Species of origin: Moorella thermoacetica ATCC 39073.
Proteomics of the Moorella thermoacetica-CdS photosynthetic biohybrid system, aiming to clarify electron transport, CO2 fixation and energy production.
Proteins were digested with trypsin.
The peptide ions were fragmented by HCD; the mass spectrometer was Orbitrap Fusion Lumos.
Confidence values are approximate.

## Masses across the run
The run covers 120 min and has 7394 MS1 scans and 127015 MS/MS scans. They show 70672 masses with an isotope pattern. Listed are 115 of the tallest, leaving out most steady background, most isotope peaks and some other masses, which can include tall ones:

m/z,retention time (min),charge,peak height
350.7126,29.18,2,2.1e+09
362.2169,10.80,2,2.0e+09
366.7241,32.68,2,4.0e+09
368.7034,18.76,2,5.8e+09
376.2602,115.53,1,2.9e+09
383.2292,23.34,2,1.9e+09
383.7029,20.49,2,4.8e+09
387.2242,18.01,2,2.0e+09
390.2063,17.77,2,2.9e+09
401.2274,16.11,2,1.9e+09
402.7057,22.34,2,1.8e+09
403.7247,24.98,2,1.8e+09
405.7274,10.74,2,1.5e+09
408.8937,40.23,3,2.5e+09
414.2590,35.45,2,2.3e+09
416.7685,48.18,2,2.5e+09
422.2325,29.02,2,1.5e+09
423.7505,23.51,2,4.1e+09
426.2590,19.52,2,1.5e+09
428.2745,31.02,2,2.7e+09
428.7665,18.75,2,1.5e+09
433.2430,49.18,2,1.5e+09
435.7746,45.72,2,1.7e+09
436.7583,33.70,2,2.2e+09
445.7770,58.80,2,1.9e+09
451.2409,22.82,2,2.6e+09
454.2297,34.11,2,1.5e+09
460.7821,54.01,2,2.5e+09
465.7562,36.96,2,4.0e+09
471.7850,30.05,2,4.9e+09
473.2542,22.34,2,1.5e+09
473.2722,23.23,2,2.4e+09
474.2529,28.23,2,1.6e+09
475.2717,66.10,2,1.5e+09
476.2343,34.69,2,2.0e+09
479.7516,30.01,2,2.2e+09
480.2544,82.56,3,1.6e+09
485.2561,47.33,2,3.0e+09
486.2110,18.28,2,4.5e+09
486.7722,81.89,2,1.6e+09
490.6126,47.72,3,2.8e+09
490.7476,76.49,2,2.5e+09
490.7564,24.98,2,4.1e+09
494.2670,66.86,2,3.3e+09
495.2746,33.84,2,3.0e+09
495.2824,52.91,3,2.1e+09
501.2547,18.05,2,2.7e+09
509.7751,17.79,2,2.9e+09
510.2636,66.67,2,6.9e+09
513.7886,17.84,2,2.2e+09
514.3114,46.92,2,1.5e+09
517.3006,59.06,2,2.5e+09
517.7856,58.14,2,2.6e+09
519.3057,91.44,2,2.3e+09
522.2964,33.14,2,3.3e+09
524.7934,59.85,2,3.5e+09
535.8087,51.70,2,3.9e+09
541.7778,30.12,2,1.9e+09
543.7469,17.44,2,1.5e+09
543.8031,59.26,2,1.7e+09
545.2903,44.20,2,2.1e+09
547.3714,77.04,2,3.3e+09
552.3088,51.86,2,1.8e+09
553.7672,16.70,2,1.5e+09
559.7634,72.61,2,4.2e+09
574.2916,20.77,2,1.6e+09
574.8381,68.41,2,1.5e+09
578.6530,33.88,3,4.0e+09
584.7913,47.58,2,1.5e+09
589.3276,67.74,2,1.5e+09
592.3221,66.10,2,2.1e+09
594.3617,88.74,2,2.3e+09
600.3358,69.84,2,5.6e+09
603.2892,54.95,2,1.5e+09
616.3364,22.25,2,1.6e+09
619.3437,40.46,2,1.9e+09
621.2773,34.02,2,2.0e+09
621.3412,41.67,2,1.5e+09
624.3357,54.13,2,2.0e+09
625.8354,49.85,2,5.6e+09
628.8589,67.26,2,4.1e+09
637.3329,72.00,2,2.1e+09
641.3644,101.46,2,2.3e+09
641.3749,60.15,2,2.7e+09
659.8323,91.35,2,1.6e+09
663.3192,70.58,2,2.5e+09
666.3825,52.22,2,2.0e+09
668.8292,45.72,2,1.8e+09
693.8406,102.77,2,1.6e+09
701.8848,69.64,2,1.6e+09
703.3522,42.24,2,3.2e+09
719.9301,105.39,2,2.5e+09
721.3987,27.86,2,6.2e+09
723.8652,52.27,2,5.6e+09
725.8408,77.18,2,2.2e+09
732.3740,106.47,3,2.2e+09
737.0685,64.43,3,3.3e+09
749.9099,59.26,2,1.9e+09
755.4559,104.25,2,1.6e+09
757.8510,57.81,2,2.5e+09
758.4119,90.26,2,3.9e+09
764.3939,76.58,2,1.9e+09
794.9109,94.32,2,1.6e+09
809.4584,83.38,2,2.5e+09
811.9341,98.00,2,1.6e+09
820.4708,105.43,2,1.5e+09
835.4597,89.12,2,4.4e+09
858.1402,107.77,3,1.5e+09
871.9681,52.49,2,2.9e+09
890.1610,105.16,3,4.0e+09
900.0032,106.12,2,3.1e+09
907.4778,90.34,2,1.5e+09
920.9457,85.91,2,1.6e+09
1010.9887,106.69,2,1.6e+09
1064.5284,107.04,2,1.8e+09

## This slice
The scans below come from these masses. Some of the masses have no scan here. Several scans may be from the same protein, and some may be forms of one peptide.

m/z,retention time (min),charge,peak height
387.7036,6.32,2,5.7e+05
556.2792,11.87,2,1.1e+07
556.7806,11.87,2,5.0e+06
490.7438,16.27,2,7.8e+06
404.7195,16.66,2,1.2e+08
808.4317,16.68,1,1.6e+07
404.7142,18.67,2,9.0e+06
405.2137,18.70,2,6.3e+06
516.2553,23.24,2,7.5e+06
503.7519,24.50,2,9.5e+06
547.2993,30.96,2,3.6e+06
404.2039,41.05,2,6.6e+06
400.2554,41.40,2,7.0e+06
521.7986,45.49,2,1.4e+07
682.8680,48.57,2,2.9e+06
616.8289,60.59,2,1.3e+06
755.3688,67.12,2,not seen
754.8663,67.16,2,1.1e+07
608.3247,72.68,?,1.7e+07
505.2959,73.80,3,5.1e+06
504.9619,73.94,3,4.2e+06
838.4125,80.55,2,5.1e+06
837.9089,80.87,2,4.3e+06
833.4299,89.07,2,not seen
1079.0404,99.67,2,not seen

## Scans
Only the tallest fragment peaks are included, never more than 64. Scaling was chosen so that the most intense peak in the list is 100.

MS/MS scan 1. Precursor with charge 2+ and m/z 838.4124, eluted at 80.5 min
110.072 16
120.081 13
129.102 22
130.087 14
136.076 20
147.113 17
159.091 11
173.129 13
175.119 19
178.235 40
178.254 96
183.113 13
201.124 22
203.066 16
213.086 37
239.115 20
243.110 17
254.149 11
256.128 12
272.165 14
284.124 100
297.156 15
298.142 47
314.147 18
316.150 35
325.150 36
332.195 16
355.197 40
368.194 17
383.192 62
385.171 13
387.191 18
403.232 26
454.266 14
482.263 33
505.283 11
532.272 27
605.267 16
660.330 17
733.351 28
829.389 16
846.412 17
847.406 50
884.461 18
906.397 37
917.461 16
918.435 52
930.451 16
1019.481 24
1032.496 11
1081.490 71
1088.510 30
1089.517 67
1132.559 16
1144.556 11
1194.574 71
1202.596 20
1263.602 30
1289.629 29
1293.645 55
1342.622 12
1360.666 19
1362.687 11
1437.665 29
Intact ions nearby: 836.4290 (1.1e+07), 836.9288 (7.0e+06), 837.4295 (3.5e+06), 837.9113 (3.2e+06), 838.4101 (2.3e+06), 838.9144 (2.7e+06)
What each peak is: 129.102 (y1-H2O) | 130.087 (y1-NH3) | 147.113 (y1) | 159.091 (imm W) | 203.066 (b2) | 298.142 (b3-H2O) | 316.150 (b3) | 332.195 (y3) | 387.191 (b4) | 403.232 (y4) | 532.272 (y5) | 660.330 (y6) | 829.389 (b9) | 846.412 (y7) | 917.461 (y8) | 1088.510 (y10) | 1089.517 (y10 M+1) | 1342.622 (y13-NH3)
Candidate peptides:
1. DSLASLGNAWQEAGQK with an M+1 precursor [90%]
2. DSLASLGN[Deamidated]AWQEAGQK [5%]
Either deamidation, or the instrument picked a heavier isotope.

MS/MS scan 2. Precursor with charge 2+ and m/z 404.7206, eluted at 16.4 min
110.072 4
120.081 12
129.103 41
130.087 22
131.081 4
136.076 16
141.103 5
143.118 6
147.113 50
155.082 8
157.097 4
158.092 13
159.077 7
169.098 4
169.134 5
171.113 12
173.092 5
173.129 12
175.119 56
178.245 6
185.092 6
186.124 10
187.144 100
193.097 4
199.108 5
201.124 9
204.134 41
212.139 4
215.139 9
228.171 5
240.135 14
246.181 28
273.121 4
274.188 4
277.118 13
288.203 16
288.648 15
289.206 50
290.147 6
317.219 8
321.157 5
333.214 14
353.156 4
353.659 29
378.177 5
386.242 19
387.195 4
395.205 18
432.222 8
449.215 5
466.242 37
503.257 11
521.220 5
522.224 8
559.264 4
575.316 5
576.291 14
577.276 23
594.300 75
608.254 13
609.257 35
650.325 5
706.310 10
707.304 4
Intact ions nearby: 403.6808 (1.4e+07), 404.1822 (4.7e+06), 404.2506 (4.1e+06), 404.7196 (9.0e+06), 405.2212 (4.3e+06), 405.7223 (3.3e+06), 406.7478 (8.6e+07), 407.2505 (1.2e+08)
What each peak is: 136.076 (imm Y) | 158.092 (y1-NH3) | 175.119 (y1) | 187.144 (a2) | 215.139 (b2) | 321.157 (y2-NH3) | 378.177 (y3-NH3) | 395.205 (y3) | 449.215 (y4-NH3) | 466.242 (y4) | 577.276 (y5-NH3) | 594.300 (y5)
Candidate peptides:
1. TLQAGYR [98%]

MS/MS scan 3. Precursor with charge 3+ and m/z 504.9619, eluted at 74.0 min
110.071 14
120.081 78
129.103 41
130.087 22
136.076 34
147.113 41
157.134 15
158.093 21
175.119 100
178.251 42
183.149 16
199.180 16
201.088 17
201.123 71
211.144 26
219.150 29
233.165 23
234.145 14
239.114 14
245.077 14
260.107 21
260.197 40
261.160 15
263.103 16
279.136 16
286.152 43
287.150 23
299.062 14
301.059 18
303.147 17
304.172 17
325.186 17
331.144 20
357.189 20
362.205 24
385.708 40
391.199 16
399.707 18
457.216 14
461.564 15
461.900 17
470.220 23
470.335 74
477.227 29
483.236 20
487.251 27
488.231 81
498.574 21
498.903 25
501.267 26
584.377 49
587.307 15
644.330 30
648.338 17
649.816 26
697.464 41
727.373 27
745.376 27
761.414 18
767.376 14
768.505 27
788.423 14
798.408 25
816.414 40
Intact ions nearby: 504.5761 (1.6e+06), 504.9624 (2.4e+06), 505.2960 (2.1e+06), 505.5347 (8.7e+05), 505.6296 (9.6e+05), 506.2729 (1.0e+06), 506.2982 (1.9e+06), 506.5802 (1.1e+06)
What each peak is: 120.081 (imm F) | 129.103 (y1-H2O) | 130.087 (y1-NH3) | 147.113 (y1) | 260.197 (y2) | 287.150 (b2-NH3) | 304.172 (b2) | 325.186 (internal LNP) | 399.707 (b7-H2O^2) | 470.335 (y4) | 584.377 (y5) | 587.307 (b4) | 644.330 (b5) | 697.464 (y6) | 727.373 (b6-H2O) | 745.376 (b6) | 768.505 (y7) | 788.423 (a7) | 798.408 (b7-H2O) | 816.414 (b7)
Candidate peptides:
1. FRPWGTALNPIIK [99%]

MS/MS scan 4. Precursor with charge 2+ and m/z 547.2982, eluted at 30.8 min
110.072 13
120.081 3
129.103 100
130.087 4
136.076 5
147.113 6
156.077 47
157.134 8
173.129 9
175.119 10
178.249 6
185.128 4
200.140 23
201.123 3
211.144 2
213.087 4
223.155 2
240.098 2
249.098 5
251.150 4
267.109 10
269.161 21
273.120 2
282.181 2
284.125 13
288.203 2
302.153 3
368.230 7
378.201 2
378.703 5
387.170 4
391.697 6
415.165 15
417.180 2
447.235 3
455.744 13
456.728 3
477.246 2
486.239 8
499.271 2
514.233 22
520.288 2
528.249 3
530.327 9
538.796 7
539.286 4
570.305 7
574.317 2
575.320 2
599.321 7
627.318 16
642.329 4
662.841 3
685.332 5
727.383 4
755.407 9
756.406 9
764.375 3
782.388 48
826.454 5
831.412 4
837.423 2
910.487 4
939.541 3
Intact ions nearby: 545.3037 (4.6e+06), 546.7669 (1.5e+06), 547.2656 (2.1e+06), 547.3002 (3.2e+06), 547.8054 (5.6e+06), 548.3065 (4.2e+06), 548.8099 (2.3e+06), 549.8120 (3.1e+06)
What each peak is: none
Candidate peptides: unidentified

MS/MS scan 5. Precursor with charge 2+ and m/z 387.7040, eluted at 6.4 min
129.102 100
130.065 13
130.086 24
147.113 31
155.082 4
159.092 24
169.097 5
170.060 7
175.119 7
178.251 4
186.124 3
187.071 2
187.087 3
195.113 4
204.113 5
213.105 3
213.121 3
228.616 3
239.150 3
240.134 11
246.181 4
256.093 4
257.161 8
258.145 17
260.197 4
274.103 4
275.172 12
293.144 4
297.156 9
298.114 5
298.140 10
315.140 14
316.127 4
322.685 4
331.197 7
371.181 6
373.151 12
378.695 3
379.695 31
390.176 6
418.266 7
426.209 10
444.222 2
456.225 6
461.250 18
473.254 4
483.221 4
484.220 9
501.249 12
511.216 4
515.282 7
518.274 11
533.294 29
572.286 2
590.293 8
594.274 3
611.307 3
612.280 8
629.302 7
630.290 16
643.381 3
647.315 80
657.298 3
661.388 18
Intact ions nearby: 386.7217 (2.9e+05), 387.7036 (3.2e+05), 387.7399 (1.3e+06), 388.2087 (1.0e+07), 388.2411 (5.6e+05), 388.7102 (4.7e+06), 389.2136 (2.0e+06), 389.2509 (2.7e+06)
What each peak is: 129.102 (y1-H2O) | 130.086 (y1-NH3) | 147.113 (y1) | 246.181 (y2) | 378.695 (precursor-H2O^2) | 511.216 (b5-H2O) | 629.302 (y6-NH3)
Candidate peptides:
1. QAEAEVK [90%]

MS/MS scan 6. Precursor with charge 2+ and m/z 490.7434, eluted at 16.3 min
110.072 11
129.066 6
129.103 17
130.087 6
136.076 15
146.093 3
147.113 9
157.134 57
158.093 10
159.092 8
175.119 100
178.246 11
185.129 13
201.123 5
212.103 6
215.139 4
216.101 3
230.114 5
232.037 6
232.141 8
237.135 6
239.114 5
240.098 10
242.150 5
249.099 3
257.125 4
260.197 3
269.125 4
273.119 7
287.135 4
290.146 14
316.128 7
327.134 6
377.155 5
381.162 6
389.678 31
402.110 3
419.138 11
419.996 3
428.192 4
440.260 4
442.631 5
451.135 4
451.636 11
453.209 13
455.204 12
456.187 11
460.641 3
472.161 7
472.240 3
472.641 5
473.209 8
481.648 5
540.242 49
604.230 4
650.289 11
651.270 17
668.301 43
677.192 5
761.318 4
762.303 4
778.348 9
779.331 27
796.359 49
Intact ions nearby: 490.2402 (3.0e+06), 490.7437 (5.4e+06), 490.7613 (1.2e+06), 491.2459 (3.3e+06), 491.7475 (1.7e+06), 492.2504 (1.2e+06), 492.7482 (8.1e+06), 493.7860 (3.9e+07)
What each peak is: 136.076 (imm Y) | 157.134 (a2) | 158.093 (y1-NH3) | 175.119 (y1) | 185.129 (b2) | 242.150 (internal LQ) | 257.125 (internal QQ) | 273.119 (y2-NH3) | 290.146 (y2) | 389.678 (y6-H2O^2) | 453.209 (y3) | 540.242 (y4) | 650.289 (y5-H2O) | 651.270 (y5-NH3) | 668.301 (y5) | 778.348 (y6-H2O) | 779.331 (y6-NH3) | 796.359 (y6)
Candidate peptides:
1. ALQQSYDR [99%]

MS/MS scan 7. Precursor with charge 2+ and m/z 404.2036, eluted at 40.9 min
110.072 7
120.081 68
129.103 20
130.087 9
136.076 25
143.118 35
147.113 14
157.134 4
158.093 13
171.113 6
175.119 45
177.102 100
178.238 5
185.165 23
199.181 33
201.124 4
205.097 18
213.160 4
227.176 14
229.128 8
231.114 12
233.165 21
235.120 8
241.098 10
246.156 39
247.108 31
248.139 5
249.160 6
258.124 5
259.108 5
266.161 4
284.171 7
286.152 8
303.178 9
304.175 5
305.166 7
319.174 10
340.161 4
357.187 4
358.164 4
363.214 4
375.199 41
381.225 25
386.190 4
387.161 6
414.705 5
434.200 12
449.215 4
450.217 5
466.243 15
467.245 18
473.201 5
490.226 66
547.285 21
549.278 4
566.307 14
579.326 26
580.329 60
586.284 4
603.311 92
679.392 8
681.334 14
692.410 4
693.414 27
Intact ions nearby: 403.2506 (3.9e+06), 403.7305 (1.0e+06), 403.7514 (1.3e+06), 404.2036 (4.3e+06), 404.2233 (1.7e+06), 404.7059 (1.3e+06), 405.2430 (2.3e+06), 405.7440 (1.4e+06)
What each peak is: 120.081 (imm F) | 158.093 (y1-NH3) | 175.119 (y1) | 177.102 (a2) | 205.097 (b2) | 229.128 (y2-NH3) | 246.156 (y2) | 357.187 (y3-H2O) | 358.164 (internal LDE) | 375.199 (y3) | 473.201 (y4-NH3) | 490.226 (y4) | 586.284 (y5-NH3) | 603.311 (y5)
Candidate peptides:
1. GFLDEAR [90%]

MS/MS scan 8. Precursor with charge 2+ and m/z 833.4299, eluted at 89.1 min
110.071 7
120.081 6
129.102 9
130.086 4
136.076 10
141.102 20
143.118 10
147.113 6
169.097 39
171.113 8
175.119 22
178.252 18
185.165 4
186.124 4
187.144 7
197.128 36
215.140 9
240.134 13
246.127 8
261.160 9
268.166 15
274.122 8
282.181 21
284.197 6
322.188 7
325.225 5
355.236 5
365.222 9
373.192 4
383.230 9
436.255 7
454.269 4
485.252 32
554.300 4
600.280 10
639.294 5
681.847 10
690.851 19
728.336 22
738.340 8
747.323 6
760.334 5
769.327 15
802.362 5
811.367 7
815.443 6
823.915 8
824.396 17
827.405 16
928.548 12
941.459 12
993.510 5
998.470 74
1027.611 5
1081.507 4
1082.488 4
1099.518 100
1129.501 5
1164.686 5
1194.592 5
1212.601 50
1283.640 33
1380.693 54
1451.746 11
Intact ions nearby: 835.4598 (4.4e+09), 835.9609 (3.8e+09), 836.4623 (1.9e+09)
What each peak is: 120.081 (imm F) | 136.076 (imm Y) | 141.102 (internal AP-CO) | 169.097 (internal AP) | 175.119 (y1) | 187.144 (a2) | 197.128 (b2-H2O) | 215.140 (b2) | 240.134 (internal APA) | 268.166 (b3-H2O) | 282.181 (internal PAL) | 322.188 (y2) | 355.236 (a4) | 365.222 (b4-H2O) | 383.230 (b4) | 436.255 (b5-H2O) | 454.269 (b5) | 485.252 (y3) | 600.280 (y4) | 681.847 (y12-H2O^2) | 690.851 (y12^2) | 728.336 (y5) | 827.405 (y6) | 998.470 (y8) | 1081.507 (y9-H2O) | 1082.488 (y9-NH3) | 1099.518 (y9) | 1194.592 (y10-H2O) | 1212.601 (y10) | 1283.640 (y11) | 1380.693 (y12)
Candidate peptides:
1. LTAPALTGNVQDYFR [90%]

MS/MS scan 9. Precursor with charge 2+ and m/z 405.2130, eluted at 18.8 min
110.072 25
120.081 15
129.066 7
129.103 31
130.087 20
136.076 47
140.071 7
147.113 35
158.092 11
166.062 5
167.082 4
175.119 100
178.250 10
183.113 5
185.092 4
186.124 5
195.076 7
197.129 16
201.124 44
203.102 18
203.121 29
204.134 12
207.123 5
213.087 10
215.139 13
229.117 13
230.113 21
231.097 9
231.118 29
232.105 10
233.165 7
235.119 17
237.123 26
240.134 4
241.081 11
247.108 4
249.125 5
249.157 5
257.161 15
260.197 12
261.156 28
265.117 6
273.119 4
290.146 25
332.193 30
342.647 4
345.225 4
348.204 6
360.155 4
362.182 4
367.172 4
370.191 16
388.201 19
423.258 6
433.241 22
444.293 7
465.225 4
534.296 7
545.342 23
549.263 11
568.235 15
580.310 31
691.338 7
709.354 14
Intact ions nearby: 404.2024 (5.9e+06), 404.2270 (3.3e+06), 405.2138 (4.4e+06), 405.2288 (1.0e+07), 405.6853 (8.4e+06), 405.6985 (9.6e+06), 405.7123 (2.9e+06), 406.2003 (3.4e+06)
What each peak is: 120.081 (imm F) | 129.103 (y1-H2O) | 130.087 (y1-NH3) | 147.113 (y1) | 186.124 (y2-H2O) | 201.124 (a2) | 204.134 (y2) | 229.117 (b2) | 230.113 (internal TAG) | 261.156 (y3) | 332.193 (y4) | 433.241 (y5) | 580.310 (y6) | 691.338 (y7-H2O) | 709.354 (y7)
Candidate peptides:
1. VEFTAGGK with an M+1 precursor [90%]

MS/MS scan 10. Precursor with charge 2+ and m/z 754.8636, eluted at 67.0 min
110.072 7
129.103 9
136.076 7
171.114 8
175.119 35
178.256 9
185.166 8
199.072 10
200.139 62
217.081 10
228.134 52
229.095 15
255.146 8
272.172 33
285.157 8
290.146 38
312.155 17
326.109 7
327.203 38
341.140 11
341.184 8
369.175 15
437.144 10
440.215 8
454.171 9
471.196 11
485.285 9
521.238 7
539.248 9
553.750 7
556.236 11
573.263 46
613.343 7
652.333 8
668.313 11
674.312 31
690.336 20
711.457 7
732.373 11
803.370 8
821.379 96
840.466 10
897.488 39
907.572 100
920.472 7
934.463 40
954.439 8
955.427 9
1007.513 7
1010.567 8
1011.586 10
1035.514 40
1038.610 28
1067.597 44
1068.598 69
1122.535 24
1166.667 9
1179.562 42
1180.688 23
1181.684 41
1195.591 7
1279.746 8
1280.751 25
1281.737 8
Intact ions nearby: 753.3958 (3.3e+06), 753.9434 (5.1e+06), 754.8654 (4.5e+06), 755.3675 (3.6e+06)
What each peak is: 175.119 (y1) | 199.072 (b2-H2O) | 217.081 (b2) | 290.146 (y2) | 312.155 (b3-H2O) | 369.175 (b4-H2O) | 556.236 (y5-NH3) | 573.263 (y5) | 674.312 (y6) | 690.336 (y13^2) | 803.370 (y7-H2O) | 821.379 (y7) | 934.463 (y8) | 1035.514 (y9) | 1122.535 (y10) | 1179.562 (y11)
Candidate peptides:
1. ESLGSTIFTPADDR [99%]

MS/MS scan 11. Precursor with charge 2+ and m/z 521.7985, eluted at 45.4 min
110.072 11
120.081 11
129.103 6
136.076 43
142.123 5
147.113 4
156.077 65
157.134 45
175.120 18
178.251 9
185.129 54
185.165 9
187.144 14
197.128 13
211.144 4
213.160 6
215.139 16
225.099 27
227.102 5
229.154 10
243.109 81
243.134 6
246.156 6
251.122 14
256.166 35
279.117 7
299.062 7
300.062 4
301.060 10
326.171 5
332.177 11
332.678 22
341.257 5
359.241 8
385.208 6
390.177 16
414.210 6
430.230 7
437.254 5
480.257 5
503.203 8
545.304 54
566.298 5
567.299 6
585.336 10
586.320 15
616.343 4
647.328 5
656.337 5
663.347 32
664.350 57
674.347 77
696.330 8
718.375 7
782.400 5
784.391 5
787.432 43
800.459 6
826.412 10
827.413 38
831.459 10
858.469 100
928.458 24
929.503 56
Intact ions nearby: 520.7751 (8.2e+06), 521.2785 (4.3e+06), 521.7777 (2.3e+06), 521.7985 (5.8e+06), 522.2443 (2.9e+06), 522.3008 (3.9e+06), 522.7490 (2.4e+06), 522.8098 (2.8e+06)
What each peak is: 157.134 (a2) | 175.120 (y1) | 185.129 (b2) | 215.139 (internal LE-CO) | 243.134 (internal LE) | 246.156 (y2) | 256.166 (b3) | 359.241 (y3) | 385.208 (internal AALE) | 545.304 (y5) | 656.337 (y6-H2O) | 674.347 (y6) | 787.432 (y7) | 858.469 (y8) | 929.503 (y9)
Candidate peptides:
1. IAALEGELAR [99%]

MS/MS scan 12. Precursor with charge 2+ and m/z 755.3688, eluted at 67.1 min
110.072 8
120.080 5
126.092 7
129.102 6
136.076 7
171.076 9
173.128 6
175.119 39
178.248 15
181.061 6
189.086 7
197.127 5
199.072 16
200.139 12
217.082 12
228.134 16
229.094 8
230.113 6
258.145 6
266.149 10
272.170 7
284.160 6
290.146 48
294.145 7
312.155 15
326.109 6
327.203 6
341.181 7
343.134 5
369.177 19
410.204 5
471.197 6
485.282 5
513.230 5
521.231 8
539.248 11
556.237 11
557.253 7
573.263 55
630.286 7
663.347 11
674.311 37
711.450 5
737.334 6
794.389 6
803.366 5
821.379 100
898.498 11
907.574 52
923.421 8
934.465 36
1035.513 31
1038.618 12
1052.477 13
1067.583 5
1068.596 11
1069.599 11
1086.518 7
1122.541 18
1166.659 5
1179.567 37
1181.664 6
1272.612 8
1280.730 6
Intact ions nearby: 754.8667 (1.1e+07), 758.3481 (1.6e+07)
What each peak is: 120.080 (imm F) | 175.119 (y1) | 189.086 (a2) | 199.072 (b2-H2O) | 217.082 (b2) | 258.145 (internal SLG) | 290.146 (y2) | 312.155 (b3-H2O) | 369.177 (b4-H2O) | 556.237 (y5-NH3) | 557.253 (b6-H2O) | 573.263 (y5) | 674.311 (y6) | 803.366 (y7-H2O) | 821.379 (y7) | 934.465 (y8) | 1035.513 (y9) | 1122.541 (y10) | 1179.567 (y11)
Candidate peptides:
1. ESLGSTIFTPADDR with an M+1 precursor [99%]

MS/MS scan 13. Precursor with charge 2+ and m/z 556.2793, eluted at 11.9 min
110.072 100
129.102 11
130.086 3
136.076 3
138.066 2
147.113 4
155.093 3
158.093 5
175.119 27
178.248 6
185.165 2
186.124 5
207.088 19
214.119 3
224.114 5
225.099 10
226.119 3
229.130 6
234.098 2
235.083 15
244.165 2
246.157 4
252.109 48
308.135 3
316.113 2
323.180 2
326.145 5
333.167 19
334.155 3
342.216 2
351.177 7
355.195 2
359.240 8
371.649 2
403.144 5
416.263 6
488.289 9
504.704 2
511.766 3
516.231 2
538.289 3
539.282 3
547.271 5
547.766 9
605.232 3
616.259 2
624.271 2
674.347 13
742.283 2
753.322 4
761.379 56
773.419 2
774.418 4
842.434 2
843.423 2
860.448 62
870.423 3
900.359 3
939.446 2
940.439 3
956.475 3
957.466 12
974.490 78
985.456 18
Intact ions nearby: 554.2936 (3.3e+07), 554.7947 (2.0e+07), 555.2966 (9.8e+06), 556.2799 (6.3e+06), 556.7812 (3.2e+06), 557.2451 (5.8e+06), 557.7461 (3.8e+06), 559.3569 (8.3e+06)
What each peak is: 110.072 (imm H) | 158.093 (y1-NH3) | 175.119 (y1) | 186.124 (internal NV-CO) | 214.119 (internal NV) | 224.114 (a2) | 229.130 (y2-NH3) | 234.098 (b2-H2O) | 235.083 (b2-NH3) | 246.157 (y2) | 252.109 (b2) | 316.113 (internal GEE) | 323.180 (a3) | 333.167 (b3-H2O) | 334.155 (b3-NH3) | 342.216 (y3-NH3) | 351.177 (b3) | 359.240 (y3) | 403.144 (internal SGEE) | 547.271 (precursor-H2O^2) | 547.766 (precursor-NH3^2) | 624.271 (b6) | 674.347 (y6) | 753.322 (b7) | 761.379 (y7) | 842.434 (y8-H2O) | 843.423 (y8-NH3) | 860.448 (y8) | 956.475 (y9-H2O) | 957.466 (y9-NH3) | 974.490 (y9)
Candidate peptides:
1. HNVSGEEIAR [99%]

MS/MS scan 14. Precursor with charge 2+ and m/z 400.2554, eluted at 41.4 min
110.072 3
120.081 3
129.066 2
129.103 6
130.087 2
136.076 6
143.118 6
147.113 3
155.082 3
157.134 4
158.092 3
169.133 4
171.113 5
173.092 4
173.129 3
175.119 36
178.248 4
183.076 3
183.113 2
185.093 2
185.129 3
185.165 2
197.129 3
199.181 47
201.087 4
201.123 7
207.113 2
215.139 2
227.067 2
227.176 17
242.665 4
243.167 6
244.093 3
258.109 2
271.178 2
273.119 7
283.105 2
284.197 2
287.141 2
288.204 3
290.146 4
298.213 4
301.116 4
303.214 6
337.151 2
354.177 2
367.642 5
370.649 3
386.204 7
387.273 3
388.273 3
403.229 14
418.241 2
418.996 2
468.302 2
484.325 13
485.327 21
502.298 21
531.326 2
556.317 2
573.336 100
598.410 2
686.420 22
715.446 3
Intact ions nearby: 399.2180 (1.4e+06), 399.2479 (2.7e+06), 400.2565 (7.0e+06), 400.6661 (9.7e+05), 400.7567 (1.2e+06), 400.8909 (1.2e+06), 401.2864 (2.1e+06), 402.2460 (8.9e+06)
What each peak is: 143.118 (internal AV-CO) | 157.134 (internal LA-CO) | 158.092 (y1-NH3) | 171.113 (internal AV) | 175.119 (y1) | 185.129 (internal LA) | 199.181 (a2) | 227.176 (b2) | 273.119 (y2-NH3) | 284.197 (internal LAV) | 290.146 (y2) | 298.213 (b3) | 386.204 (y3-NH3) | 403.229 (y3) | 502.298 (y4) | 573.336 (y5) | 686.420 (y6)
Candidate peptides:
1. LLAVIDR [95%]

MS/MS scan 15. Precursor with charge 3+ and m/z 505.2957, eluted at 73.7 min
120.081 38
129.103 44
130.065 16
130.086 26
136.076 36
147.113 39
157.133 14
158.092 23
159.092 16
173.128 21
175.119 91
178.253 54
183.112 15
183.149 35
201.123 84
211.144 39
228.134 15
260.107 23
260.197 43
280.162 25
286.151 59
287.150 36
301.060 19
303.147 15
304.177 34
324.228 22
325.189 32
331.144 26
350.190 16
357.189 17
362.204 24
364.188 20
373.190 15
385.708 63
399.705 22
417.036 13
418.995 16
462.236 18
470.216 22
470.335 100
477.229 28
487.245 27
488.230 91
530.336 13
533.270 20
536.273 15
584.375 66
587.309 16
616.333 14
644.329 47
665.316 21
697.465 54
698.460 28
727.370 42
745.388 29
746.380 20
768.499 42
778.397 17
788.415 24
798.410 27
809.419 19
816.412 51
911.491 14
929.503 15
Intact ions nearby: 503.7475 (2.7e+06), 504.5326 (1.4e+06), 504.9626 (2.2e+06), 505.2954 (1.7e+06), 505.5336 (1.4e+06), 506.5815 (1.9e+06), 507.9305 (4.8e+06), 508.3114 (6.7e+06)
What each peak is: 120.081 (imm F) | 129.103 (y1-H2O) | 130.086 (y1-NH3) | 147.113 (y1) | 159.092 (imm W) | 260.197 (y2) | 287.150 (b2-NH3) | 304.177 (b2) | 324.228 (internal PII) | 325.189 (internal LNP) | 364.188 (b6-H2O^2) | 373.190 (b6^2) | 399.705 (b7-H2O^2) | 470.335 (y4) | 584.375 (y5) | 587.309 (b4) | 616.333 (a5) | 644.329 (b5) | 697.465 (y6) | 727.370 (b6-H2O) | 745.388 (b6) | 768.499 (y7) | 788.415 (a7) | 798.410 (b7-H2O) | 816.412 (b7) | 911.491 (b8-H2O) | 929.503 (b8)
Candidate peptides:
1. FRPWGTALNPIIK with an M+1 precursor [99%]

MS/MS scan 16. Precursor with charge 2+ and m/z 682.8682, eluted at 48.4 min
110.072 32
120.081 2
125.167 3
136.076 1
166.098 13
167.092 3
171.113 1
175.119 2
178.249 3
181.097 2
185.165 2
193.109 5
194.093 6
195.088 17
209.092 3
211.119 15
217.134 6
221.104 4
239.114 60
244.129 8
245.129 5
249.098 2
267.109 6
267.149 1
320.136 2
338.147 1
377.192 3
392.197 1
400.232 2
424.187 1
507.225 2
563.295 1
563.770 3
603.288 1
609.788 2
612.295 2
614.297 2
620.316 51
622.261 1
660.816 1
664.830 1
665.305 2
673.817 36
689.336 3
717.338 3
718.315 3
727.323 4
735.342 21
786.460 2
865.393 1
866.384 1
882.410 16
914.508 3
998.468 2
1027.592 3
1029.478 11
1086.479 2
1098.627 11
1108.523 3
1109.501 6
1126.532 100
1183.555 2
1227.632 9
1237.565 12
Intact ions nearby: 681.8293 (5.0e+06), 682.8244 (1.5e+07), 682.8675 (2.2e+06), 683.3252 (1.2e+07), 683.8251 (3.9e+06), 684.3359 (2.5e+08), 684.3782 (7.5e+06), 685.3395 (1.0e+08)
What each peak is: 110.072 (imm H) | 175.119 (y1) | 239.114 (a2) | 249.098 (b2-H2O) | 267.109 (b2) | 320.136 (b3-H2O) | 338.147 (b3) | 689.336 (b6-H2O) | 914.508 (y8) | 1027.592 (y9) | 1098.627 (y10)
Candidate peptides:
1. HEALQQELAGLR [90%]

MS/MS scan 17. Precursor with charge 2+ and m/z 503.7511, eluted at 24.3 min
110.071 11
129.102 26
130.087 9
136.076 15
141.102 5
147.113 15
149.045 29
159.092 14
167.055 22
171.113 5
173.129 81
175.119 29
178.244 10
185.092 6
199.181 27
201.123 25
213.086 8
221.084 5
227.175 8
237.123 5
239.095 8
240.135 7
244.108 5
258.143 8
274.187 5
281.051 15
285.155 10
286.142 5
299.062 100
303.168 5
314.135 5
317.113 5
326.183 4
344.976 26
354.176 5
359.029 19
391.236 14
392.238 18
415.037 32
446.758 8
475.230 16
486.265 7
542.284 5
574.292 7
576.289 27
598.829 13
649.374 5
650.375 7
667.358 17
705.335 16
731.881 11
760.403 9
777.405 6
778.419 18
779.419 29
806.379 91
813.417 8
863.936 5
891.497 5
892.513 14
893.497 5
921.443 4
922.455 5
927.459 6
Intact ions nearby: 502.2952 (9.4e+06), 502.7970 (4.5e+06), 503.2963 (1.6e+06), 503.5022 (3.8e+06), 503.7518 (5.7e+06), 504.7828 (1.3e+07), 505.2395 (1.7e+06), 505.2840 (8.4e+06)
What each peak is: 159.092 (imm W) | 173.129 (a2) | 175.119 (y1) | 201.123 (b2) | 576.289 (y4) | 705.335 (y5) | 806.379 (y6)
Candidate peptides:
1. TVTETWNR [70%]

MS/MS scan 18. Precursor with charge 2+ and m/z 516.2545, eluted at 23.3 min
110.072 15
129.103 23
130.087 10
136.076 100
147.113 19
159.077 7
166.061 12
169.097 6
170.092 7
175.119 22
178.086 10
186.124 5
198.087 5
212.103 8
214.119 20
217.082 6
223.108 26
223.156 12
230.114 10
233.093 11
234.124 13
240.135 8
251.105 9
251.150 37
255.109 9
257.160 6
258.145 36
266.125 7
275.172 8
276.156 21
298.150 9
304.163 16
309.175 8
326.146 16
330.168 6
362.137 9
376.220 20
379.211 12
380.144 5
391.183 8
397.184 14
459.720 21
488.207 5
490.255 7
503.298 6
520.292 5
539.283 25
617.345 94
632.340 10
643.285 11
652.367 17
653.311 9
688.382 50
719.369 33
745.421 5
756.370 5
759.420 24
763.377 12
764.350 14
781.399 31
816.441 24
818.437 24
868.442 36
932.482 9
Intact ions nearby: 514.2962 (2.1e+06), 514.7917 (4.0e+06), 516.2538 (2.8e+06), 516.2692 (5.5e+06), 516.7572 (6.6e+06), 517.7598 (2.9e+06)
What each peak is: 129.103 (y1-H2O) | 130.087 (y1-NH3) | 136.076 (imm Y) | 147.113 (y1) | 223.108 (a2) | 233.093 (b2-H2O) | 251.105 (b2) | 257.160 (y2-H2O) | 258.145 (y2-NH3) | 275.172 (y2) | 330.168 (internal SEI) | 362.137 (b3-H2O) | 376.220 (y3) | 380.144 (b3) | 539.283 (y4) | 652.367 (y5) | 868.442 (y7)
Candidate peptides:
1. YSEIYTQK [99%]
Likely interfering peptide: GGTGAAPTMIR, 2+, precursor 516.27. Ions: 175.119 (y1) | 520.292 (y4) | 617.345 (y5) | 688.382 (y6) | 759.420 (y7) | 816.441 (y8)

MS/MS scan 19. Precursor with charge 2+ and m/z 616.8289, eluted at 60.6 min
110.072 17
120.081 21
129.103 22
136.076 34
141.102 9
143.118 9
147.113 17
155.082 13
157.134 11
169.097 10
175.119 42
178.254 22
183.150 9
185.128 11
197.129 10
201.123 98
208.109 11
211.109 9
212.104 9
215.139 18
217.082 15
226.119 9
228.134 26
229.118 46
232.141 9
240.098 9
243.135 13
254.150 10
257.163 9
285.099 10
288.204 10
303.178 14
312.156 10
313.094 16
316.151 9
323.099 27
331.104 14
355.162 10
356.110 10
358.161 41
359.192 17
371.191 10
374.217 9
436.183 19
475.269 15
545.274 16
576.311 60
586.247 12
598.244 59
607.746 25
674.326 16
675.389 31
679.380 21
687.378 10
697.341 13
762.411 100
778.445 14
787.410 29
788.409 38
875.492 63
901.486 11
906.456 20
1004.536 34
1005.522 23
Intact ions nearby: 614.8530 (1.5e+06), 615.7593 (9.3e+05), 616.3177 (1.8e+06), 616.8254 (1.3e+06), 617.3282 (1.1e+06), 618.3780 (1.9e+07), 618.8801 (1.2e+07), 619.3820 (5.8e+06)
What each peak is: 175.119 (y1) | 201.123 (a2) | 211.109 (b2-H2O) | 215.139 (internal LE-CO) | 229.118 (b2) | 232.141 (y2) | 243.135 (internal LE) | 303.178 (y3) | 358.161 (b3) | 374.217 (y4) | 475.269 (y5) | 576.311 (y6) | 675.389 (y7) | 762.411 (y8) | 875.492 (y9) | 1004.536 (y10)
Candidate peptides:
1. DLELSVTTAAGR [99%]

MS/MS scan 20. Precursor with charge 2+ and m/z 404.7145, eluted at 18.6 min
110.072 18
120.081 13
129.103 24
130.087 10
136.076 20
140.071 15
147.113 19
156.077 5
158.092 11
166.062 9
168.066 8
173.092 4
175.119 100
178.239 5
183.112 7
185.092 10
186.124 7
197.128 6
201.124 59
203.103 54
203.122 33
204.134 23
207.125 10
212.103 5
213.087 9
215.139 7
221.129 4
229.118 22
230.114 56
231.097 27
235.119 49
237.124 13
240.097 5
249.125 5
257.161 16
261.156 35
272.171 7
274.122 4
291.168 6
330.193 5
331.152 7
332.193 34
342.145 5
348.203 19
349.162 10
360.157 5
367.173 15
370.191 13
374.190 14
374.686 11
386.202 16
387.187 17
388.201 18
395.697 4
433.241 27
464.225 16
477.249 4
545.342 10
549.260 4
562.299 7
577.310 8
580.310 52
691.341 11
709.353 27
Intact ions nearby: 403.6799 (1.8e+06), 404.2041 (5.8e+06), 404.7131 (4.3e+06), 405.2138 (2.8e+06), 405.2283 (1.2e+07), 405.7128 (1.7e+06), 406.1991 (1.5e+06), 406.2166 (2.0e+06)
What each peak is: 120.081 (imm F) | 129.103 (y1-H2O) | 130.087 (y1-NH3) | 147.113 (y1) | 186.124 (y2-H2O) | 201.124 (a2) | 204.134 (y2) | 212.103 (internal TAG-H2O) | 229.118 (b2) | 230.114 (internal TAG) | 261.156 (y3) | 332.193 (y4) | 433.241 (y5) | 562.299 (y6-H2O) | 580.310 (y6) | 691.341 (y7-H2O) | 709.353 (y7)
Candidate peptides:
1. VEFTAGGK [99%]

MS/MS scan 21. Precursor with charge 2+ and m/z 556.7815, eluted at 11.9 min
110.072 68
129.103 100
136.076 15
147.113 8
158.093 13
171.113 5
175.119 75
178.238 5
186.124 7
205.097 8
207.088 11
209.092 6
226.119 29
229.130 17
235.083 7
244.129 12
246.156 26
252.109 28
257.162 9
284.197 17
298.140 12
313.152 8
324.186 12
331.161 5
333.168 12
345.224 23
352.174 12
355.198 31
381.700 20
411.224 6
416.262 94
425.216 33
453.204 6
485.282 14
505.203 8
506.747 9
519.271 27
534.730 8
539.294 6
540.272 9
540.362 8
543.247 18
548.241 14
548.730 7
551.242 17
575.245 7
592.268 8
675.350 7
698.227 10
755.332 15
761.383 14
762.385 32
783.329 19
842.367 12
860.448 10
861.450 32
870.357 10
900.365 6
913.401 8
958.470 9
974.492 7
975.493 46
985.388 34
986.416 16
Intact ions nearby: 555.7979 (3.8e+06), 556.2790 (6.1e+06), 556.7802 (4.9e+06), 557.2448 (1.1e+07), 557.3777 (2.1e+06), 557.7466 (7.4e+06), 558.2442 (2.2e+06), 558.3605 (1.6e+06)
What each peak is: 110.072 (imm H) | 158.093 (y1-NH3) | 175.119 (y1) | 226.119 (internal VSG-H2O) | 229.130 (y2-NH3) | 235.083 (b2-NH3) | 244.129 (internal VSG) | 246.156 (y2) | 252.109 (b2) | 333.168 (b3-H2O) | 761.383 (y7) | 762.385 (y7 M+1) | 860.448 (y8) | 861.450 (y8 M+1) | 974.492 (y9) | 975.493 (y9 M+1)
Candidate peptides:
1. HNVSGEEIAR with an M+1 precursor [99%]

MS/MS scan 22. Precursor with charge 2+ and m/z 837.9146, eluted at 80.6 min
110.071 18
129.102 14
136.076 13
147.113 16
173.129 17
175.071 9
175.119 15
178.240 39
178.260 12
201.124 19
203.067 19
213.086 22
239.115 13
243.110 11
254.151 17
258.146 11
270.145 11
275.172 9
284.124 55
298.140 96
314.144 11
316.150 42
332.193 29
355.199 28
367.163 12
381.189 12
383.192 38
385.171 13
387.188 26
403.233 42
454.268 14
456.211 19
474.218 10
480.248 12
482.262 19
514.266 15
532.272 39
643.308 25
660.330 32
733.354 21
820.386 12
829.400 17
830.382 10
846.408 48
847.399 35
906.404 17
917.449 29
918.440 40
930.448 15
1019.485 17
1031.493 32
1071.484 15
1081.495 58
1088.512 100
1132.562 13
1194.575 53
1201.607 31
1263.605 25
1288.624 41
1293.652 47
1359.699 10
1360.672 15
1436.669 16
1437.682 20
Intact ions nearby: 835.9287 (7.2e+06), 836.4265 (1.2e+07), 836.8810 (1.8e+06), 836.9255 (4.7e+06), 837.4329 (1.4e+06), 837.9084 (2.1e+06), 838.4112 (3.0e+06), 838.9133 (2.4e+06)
What each peak is: 129.102 (y1-H2O) | 147.113 (y1) | 173.129 (internal SL-CO) | 175.071 (a2) | 201.124 (internal SL) | 203.067 (b2) | 243.110 (internal GNA) | 258.146 (y2-NH3) | 275.172 (y2) | 298.140 (b3-H2O) | 316.150 (b3) | 332.193 (y3) | 387.188 (b4) | 403.233 (y4) | 456.211 (b5-H2O) | 474.218 (b5) | 514.266 (y5-H2O) | 532.272 (y5) | 643.308 (y6-NH3) | 660.330 (y6) | 829.400 (b9) | 846.408 (y7) | 917.449 (y8) | 1031.493 (y9) | 1071.484 (y10-NH3) | 1088.512 (y10) | 1201.607 (y11) | 1288.624 (y12)
Candidate peptides:
1. DSLASLGNAWQEAGQK [90%]

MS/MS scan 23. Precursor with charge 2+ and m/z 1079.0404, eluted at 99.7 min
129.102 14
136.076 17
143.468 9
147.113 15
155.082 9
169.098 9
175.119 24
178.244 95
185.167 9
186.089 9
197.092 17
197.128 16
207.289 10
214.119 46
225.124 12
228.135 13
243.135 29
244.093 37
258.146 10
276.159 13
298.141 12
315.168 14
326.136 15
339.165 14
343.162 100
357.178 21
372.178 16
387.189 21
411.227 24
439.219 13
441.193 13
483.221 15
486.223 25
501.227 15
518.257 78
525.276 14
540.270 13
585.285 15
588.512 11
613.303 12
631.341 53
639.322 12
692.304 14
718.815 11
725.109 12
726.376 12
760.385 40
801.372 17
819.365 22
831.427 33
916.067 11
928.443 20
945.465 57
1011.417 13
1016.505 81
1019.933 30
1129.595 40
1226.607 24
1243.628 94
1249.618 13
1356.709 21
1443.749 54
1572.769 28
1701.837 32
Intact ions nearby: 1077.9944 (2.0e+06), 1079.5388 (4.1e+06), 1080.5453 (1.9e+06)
What each peak is: 129.102 (y1-H2O) | 147.113 (y1) | 186.089 (internal AN) | 197.092 (b2-NH3) | 214.119 (b2) | 225.124 (internal EL-H2O) | 228.135 (internal IN) | 243.135 (internal EL) | 244.093 (internal NE) | 258.146 (y2-H2O) | 276.159 (y2) | 315.168 (a3) | 326.136 (b3-NH3) | 339.165 (internal NEL-H2O) | 343.162 (b3) | 357.178 (internal NEL) | 372.178 (internal ELE) | 387.189 (y3-NH3) | 439.219 (b4-NH3) | 486.223 (internal NELE) | 501.227 (y4-NH3) | 518.257 (y4) | 585.285 (b5) | 613.303 (y11-H2O^2) | 631.341 (y5) | 760.385 (y6) | 801.372 (b7) | 831.427 (y7) | 928.443 (y8-NH3) | 945.465 (y8) | 1016.505 (y9) | 1129.595 (y10) | 1226.607 (y11-NH3) | 1243.628 (y11) | 1356.709 (y12) | 1443.749 (y13) | 1572.769 (y14) | 1701.837 (y15)
Candidate peptides:
1. VNELEESINLANAEINQEK [99%]

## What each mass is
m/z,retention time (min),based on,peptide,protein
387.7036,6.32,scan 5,QAEAEVK,ATPase involved in DNA repair-like protein (Q2RHK0)
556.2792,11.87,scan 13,HNVSGEEIAR,ATPase involved in DNA repair-like protein (Q2RHK0)
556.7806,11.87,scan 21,HNVSGEEIAR with an M+1 precursor,ATPase involved in DNA repair-like protein (Q2RHK0)
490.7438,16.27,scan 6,ALQQSYDR,ATPase involved in DNA repair-like protein (Q2RHK0)
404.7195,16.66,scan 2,TLQAGYR,ATPase involved in DNA repair-like protein (Q2RHK0)
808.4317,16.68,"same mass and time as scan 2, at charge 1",TLQAGYR,ATPase involved in DNA repair-like protein (Q2RHK0)
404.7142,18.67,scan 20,VEFTAGGK,ATPase involved in DNA repair-like protein (Q2RHK0)
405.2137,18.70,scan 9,VEFTAGGK with an M+1 precursor,ATPase involved in DNA repair-like protein (Q2RHK0)
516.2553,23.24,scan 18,YSEIYTQK,ATPase involved in DNA repair-like protein (Q2RHK0)
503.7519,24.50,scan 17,TVTETWNR (uncertain),"ATPase involved in DNA repair-like protein (Q2RHK0), if the peptide is right"
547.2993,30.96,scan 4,unassigned,-
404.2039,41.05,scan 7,GFLDEAR,ATPase involved in DNA repair-like protein (Q2RHK0)
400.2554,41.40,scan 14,LLAVIDR,ATPase involved in DNA repair-like protein (Q2RHK0)
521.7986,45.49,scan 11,IAALEGELAR,ATPase involved in DNA repair-like protein (Q2RHK0)
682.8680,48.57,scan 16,HEALQQELAGLR,ATPase involved in DNA repair-like protein (Q2RHK0)
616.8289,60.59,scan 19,DLELSVTTAAGR,ATPase involved in DNA repair-like protein (Q2RHK0)
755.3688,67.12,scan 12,ESLGSTIFTPADDR with an M+1 precursor,ATPase involved in DNA repair-like protein (Q2RHK0)
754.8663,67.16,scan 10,ESLGSTIFTPADDR,ATPase involved in DNA repair-like protein (Q2RHK0)
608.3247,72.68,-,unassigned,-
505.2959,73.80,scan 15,FRPWGTALNPIIK with an M+1 precursor,ATPase involved in DNA repair-like protein (Q2RHK0)
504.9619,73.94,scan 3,FRPWGTALNPIIK,ATPase involved in DNA repair-like protein (Q2RHK0)
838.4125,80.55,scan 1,DSLASLGNAWQEAGQK with an M+1 precursor,ATPase involved in DNA repair-like protein (Q2RHK0)
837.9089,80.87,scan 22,DSLASLGNAWQEAGQK,ATPase involved in DNA repair-like protein (Q2RHK0)
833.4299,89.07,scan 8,LTAPALTGNVQDYFR,ATPase involved in DNA repair-like protein (Q2RHK0)
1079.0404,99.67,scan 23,VNELEESINLANAEINQEK,ATPase involved in DNA repair-like protein (Q2RHK0)

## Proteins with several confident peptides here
- Scans 1, 2, 3, 5, 6, 7, 8, 9, 10, 11, 12, 13, 14, 15, 16, 18, 19, 20, 21, 22 and 23: 16 peptides of ATPase involved in DNA repair-like protein (Moth_1788, Q2RHK0). These scans cover residues 53-83, 90-96, 154-189, 191-198, 246-257, 272-285, 301-335, 356-363, 390-399 and 439-450 of its 901 residues. Scan 17 may belong here too.